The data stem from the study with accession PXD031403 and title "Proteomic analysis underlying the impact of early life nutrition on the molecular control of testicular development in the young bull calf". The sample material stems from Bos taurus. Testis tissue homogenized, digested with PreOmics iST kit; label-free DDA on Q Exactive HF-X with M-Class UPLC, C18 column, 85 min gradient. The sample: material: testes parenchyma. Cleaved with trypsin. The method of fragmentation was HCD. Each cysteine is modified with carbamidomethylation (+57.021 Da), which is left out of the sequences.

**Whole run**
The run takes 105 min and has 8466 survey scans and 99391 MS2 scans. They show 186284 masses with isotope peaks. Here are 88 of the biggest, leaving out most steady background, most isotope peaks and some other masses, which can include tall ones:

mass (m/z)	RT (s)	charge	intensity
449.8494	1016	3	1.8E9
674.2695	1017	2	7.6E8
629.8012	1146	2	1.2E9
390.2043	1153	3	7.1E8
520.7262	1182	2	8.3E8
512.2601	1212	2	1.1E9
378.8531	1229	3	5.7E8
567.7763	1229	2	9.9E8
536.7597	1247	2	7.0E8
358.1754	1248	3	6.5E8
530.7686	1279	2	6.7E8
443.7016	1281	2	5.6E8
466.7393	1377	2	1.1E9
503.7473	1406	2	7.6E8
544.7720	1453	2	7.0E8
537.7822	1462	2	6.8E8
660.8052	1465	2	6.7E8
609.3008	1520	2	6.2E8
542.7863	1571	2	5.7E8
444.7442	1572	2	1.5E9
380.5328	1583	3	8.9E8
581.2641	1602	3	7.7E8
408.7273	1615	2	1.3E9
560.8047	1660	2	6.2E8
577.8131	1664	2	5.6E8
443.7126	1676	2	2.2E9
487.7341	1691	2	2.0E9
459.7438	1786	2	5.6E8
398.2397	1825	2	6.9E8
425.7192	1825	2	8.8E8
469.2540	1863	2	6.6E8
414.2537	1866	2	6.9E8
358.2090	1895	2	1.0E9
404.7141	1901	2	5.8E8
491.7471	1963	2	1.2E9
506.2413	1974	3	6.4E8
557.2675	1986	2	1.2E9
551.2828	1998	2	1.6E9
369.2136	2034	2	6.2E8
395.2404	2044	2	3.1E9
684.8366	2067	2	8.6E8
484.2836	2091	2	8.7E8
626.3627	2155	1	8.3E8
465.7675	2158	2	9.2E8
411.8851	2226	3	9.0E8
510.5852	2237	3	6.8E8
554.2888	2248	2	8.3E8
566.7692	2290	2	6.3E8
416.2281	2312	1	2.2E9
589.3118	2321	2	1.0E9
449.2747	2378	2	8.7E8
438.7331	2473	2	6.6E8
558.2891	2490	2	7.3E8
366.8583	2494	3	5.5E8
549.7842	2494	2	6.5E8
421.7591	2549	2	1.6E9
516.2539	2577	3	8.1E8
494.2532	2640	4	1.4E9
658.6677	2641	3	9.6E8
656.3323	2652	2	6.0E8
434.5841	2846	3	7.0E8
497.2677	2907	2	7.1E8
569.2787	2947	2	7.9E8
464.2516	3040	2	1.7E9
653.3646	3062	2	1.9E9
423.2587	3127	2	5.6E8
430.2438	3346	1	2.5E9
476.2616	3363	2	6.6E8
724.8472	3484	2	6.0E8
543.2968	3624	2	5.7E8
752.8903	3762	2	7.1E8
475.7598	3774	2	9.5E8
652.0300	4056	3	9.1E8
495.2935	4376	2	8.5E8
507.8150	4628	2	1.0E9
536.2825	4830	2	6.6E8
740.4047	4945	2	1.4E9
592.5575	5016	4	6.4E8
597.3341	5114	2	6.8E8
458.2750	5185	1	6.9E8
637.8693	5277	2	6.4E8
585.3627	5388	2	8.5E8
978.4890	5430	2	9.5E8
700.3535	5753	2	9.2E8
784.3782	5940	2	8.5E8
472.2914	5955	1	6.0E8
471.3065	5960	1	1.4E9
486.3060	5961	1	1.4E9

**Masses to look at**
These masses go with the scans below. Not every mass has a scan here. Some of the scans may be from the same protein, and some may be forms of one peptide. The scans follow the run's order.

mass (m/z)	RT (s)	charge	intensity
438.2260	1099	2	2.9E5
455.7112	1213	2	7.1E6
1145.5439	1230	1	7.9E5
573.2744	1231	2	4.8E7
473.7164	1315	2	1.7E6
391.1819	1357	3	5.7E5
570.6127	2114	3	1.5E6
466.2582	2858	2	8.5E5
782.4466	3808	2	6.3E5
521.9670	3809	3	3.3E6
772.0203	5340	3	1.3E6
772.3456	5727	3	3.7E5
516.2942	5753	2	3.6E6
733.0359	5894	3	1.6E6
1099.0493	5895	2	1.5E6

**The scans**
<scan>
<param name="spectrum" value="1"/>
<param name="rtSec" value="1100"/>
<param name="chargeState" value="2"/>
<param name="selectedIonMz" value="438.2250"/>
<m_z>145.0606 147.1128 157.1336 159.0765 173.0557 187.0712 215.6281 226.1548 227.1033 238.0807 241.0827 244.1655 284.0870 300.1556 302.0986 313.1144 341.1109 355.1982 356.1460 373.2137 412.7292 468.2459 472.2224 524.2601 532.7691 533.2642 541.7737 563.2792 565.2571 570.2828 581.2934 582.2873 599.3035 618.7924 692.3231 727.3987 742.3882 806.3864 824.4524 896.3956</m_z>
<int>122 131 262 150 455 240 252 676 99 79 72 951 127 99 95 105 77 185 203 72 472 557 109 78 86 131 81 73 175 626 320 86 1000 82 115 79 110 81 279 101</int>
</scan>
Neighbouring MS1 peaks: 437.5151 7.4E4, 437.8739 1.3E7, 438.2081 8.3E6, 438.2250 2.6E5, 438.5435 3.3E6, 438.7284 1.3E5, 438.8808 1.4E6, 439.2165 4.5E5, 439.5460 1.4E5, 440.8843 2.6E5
Assigned peaks: none
Candidate peptides: no peptide assigned

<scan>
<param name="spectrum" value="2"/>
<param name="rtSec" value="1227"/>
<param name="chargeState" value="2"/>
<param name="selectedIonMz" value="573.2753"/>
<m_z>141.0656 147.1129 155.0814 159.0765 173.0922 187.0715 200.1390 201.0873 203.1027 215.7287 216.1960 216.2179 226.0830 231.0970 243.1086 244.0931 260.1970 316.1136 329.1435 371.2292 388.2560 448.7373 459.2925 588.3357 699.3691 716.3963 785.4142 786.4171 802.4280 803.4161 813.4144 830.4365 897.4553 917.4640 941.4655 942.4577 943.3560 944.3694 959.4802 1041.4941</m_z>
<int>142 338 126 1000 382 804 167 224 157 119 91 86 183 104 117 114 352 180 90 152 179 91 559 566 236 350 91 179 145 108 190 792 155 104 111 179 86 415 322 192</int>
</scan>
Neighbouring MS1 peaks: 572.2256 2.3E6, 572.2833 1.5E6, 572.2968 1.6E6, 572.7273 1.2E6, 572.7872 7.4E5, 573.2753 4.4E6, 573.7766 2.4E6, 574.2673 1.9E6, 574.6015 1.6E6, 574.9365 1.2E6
Assigned peaks: y1 +K = 147.1129 | y2 +L = 260.1970 | y3 +Q = 388.2560 | y4 +A = 459.2925 | y5 +E = 588.3357 | y6 +Q = 716.3963 | y7 +N = 830.4365 | y8 +E = 959.4802 | b2 +DA = 187.0715 | b3 +E = 316.1136 | y3-NH3 = 371.2292 | y6-NH3 = 699.3691 | y7-NH3 = 813.4144 | y8-H2O = 941.4655 | y8-NH3 = 942.4577 | a2 = 159.0765 | internal AE-CO = 173.0922 | internal AE = 201.0873 | internal EN-H2O = 226.0830 | internal NQ = 243.1086 | internal EN = 244.0931 | internal QEA = 329.1435
Candidate peptides: {"DAENQEAQLK": 0.99}

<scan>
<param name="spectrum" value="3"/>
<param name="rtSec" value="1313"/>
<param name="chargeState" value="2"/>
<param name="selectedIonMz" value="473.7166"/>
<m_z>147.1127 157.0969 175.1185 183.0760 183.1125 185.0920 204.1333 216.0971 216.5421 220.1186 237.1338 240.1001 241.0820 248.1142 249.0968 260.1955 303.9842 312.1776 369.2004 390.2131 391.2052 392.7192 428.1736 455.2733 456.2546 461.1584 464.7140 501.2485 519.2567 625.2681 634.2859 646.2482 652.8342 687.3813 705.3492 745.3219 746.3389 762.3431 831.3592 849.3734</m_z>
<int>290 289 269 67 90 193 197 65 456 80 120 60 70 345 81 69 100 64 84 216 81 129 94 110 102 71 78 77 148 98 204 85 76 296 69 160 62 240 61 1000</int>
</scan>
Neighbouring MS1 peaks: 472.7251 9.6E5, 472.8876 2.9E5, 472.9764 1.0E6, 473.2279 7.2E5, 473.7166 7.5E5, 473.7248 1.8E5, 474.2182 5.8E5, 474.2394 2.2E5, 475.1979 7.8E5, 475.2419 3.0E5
Assigned peaks: y1 +K = 147.1127 | y2 +G = 204.1333 | y3 +W = 390.2131 | y4 +E = 519.2567 | y5 +D = 634.2859 | y6 +Q = 762.3431 | y7 +S = 849.3734 | b2 +PS = 185.0920 | b4 +QD = 428.1736 | y4-H2O = 501.2485 | y6-NH3 = 745.3219 | y7-H2O = 831.3592 | a2 = 157.0969 | parent-H2O++ = 464.7140 | internal SQ = 216.0971
Candidate peptides: {"PSQDEWGK": 0.99}

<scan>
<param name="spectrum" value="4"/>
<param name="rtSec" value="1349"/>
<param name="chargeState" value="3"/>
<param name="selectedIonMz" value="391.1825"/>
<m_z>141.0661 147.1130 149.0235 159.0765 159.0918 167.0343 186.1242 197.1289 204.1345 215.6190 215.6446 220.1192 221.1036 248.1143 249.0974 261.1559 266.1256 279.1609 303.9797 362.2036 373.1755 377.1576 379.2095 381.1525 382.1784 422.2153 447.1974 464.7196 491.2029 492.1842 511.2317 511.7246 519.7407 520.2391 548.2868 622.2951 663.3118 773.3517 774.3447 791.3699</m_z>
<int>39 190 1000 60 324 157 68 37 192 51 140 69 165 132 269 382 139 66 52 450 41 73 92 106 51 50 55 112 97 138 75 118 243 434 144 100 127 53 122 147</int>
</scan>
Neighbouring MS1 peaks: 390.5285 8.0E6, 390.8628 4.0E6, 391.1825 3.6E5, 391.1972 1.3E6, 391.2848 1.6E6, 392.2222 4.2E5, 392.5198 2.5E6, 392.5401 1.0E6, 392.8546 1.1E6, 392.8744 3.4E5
Assigned peaks: none
Candidate peptides: no confident match

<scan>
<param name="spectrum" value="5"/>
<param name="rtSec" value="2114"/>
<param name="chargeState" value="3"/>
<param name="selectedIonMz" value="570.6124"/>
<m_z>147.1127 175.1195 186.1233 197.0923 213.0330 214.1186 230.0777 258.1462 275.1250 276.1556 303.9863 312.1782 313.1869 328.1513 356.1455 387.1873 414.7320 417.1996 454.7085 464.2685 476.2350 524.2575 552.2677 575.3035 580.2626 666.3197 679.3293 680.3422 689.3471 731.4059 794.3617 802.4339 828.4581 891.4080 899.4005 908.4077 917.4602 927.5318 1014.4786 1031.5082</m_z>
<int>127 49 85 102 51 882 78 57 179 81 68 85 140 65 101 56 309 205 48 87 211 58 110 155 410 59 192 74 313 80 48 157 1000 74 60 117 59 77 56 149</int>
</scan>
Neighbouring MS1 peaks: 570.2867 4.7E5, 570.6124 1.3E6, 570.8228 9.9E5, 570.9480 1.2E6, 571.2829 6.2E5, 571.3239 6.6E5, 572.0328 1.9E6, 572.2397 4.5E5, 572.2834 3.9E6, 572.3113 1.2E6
Assigned peaks: y1 +K = 147.1127 | y2 +E = 276.1556 | y4 +AE = 476.2350 | y5 +V = 575.3035 | y6 +N = 689.3471 | y7 +L = 802.4339 | y8 +N(deam) = 917.4602 | y9 +N = 1031.5082 | b2 +HH = 275.1250 | b4 +AA = 417.1996 | b5 +Y = 580.2626 | b6 +V = 679.3293 | b8 +NN(deam) = 908.4077 | b8++ = 454.7085 | y2-H2O = 258.1462 | y3-H2O = 387.1873 | y9-NH3 = 1014.4786 | b3-H2O = 328.1513 | a5 = 552.2677 | internal VN-CO = 186.1233 | internal VN = 214.1186 | internal NN(deam) = 230.0777
Candidate peptides: {"HHAAYVNN(deam)LNVAEEK": 0.75, "HHAAYVN(deam)NLNVAEEK": 0.20}

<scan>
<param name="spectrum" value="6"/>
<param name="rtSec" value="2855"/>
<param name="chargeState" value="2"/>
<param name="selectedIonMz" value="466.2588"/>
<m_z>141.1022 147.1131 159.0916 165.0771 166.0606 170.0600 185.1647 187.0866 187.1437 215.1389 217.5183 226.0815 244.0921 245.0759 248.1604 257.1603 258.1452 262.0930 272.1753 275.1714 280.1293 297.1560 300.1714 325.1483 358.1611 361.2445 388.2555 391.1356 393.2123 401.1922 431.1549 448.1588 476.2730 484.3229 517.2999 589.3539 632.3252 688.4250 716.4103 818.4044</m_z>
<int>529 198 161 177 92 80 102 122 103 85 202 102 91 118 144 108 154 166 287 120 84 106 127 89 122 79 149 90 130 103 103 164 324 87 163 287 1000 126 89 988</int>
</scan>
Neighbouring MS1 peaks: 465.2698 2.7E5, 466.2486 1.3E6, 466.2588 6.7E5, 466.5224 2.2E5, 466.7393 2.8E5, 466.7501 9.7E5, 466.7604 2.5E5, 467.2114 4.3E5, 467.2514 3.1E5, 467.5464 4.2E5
Assigned peaks: y1 +K = 147.1131 | y2 +T = 248.1604 | y3 +L = 361.2445 | y4 +D = 476.2730 | y5 +I = 589.3539 | y6 +V = 688.4250 | b2 +EN = 244.0921 | b2-H2O = 226.0815 | b3-H2O = 325.1483
Candidate peptides: {"ENVIDLTK": 0.99}

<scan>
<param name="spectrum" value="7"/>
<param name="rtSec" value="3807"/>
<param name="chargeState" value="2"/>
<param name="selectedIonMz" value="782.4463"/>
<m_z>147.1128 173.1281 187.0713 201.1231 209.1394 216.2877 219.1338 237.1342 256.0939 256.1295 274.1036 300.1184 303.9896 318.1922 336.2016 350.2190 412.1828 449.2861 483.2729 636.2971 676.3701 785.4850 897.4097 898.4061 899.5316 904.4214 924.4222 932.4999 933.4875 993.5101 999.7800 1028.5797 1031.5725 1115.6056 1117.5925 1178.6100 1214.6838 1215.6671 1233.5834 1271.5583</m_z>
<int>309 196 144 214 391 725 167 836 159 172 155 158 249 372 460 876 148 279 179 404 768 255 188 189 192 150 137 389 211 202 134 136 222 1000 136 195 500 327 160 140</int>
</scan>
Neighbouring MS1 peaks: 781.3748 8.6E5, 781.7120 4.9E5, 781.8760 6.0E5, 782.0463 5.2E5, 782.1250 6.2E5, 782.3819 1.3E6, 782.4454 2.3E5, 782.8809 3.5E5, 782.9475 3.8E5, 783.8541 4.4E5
Assigned peaks: y7 = 785.4850 | y8 +N = 899.5316 | y9 +E = 1028.5797 | y10 +S = 1115.6056 | y11 +V = 1214.6838 | y12++ +H = 676.3701 | b3 +VLH = 350.2190 | b4 +V = 449.2861
Candidate peptides: {"VLHVSENPSLLTVR": 0.90}

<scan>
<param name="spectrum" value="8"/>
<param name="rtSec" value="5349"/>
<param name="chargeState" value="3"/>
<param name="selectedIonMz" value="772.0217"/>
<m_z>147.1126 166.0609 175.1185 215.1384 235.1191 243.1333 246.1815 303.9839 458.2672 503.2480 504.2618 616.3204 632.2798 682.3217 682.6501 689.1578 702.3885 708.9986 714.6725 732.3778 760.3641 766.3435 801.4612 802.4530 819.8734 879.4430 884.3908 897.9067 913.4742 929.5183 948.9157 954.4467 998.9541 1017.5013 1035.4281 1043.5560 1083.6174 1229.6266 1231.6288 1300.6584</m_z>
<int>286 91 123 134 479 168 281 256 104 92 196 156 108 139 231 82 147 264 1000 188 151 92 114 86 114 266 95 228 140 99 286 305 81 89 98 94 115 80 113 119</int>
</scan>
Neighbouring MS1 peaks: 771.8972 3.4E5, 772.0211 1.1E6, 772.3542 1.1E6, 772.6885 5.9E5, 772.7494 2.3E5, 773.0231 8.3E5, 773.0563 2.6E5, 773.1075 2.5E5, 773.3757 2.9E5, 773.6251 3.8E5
Assigned peaks: y1 +K = 147.1126 | y2 +V = 246.1815 | y4 +EE = 504.2618 | y6 +LD = 732.3778 | y7 +F = 879.4430 | y12++ = 760.3641 | y14++ +CD = 897.9067 | y15++ +I = 954.4467 | y16+++ +H = 682.3217 | y17+++ +P = 714.6725 | parent-NH3+++ = 766.3435 | y16+++ iso1 = 682.6501
Candidate peptides: {"GDPHICDFLENHFLDEEVK": 0.90}

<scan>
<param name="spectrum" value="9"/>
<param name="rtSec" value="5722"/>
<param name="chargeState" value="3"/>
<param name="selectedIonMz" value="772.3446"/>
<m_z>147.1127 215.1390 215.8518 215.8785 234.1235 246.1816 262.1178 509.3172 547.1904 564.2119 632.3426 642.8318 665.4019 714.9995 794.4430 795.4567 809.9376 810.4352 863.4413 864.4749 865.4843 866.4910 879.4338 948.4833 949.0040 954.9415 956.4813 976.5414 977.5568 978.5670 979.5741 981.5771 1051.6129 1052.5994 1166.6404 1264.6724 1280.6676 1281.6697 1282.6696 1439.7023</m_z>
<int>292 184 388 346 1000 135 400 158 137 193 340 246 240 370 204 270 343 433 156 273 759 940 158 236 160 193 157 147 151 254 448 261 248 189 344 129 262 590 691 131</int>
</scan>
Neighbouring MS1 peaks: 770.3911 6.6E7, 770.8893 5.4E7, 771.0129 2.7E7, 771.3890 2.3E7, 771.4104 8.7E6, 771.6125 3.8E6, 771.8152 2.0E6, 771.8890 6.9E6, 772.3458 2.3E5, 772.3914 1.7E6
Assigned peaks: y1 +K = 147.1127 | y2 +V = 246.1816 | y7 = 879.4338 | y15++ = 954.9415 | y17+++ +PH = 714.9995
Candidate peptides: {"GDPHICDFLEN(deam)HFLDEEVK": 0.40, "none of these": 0.60}

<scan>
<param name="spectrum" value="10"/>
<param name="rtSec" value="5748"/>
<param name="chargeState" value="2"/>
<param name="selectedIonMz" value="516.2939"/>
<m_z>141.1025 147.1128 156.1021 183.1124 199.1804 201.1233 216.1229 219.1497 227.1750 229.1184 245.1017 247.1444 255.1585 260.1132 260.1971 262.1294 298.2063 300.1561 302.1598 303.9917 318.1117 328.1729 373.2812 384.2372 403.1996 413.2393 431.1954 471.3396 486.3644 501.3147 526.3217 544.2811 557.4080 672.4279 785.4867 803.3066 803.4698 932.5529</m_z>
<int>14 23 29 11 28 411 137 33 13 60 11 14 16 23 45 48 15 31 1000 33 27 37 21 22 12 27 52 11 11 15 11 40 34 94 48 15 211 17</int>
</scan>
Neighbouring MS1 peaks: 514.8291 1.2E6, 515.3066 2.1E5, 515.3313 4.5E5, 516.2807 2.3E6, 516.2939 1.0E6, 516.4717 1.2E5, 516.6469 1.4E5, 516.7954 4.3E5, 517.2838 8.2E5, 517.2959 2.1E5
Assigned peaks: y1 +K = 147.1128 | y2 +L = 260.1971 | y3 +I = 373.2812 | y4 +L = 486.3644 | y5 +A = 557.4080 | y6 +D = 672.4279 | y7 +M = 803.4698 | b2 +DI = 229.1184 | a2 = 201.1233 | internal DAL = 300.1561 | internal MDA = 318.1117 | internal DALI = 413.2393 | internal IMDA = 431.1954
Candidate peptides: {"DIMDALILK": 0.99}

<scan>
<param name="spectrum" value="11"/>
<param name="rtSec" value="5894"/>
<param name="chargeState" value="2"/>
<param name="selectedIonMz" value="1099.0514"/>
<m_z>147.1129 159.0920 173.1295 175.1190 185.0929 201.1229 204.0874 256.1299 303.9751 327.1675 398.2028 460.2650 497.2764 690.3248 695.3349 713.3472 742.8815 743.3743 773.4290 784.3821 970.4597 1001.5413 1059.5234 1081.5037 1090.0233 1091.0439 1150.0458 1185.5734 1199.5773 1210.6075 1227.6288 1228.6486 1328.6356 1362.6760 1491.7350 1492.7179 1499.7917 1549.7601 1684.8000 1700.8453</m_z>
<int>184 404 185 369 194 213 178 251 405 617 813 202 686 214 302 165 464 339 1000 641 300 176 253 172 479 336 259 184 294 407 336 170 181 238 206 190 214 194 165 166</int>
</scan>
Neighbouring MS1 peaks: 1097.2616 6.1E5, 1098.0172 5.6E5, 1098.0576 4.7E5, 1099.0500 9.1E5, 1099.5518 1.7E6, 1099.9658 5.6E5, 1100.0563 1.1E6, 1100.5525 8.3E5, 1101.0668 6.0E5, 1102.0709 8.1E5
Assigned peaks: y1 +R = 175.1190 | y3 +RE = 460.2650 | y6 +LAE = 773.4290 | y8 +LD = 1001.5413 | y10 +PE = 1227.6288 | y12++ +AW = 742.8815 | y14 +SE = 1700.8453 | b2 +(ac)-AA = 185.0929 | b3 +A = 256.1299 | b4 +A = 327.1675 | b5 +A = 398.2028 | b6 +V = 497.2764 | b8 +SE = 713.3472 | b9 +A = 784.3821 | b10 +W = 970.4597 | y10-NH3 = 1210.6075 | b8-H2O = 695.3349 | imm(W) = 159.0920
Candidate peptides: {"(ac)-AAAAAVSEAWPELDLAERER": 0.99}

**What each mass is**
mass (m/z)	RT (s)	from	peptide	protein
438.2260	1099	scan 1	unassigned	-
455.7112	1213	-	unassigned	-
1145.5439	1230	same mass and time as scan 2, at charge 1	DAENQEAQLK	NUDC
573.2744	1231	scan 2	DAENQEAQLK	NUDC
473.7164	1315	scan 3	PSQDEWGK	FTL
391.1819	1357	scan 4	unassigned	-
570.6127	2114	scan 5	HHAAYVNN(deam)LNVAEEK (site uncertain)	SOD2
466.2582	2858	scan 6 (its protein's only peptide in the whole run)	ENVIDLTK	Lipocalin/cytosolic fatty-acid binding domain-containing protein (E1BJP1) (rests on one peptide)
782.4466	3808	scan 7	VLHVSENPSLLTVR	LRRC47
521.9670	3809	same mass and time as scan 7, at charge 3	VLHVSENPSLLTVR	LRRC47
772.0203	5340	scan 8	GDPHICDFLENHFLDEEVK	FTL
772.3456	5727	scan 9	GDPHICDFLEN(deam)HFLDEEVK (only a guess)	FTL, if the peptide is right
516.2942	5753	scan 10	DIMDALILK	LRRC47
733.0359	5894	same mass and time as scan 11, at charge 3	(ac)-AAAAAVSEAWPELDLAERER	LRRC47
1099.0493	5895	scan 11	(ac)-AAAAAVSEAWPELDLAERER	LRRC47

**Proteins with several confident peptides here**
- Scans 3 and 8: 2 peptides of Ferritin light chain (FTL, O46415). These scans cover residues 85-92 and 122-140 of its 175 residues. Scan 9 may belong here too.
- Scans 7, 10 and 11: 3 peptides of Leucine rich repeat containing 47 (LRRC47, A0AAA9TA93). These scans cover residues 29-48, 372-385 and 564-572 of its 653 residues.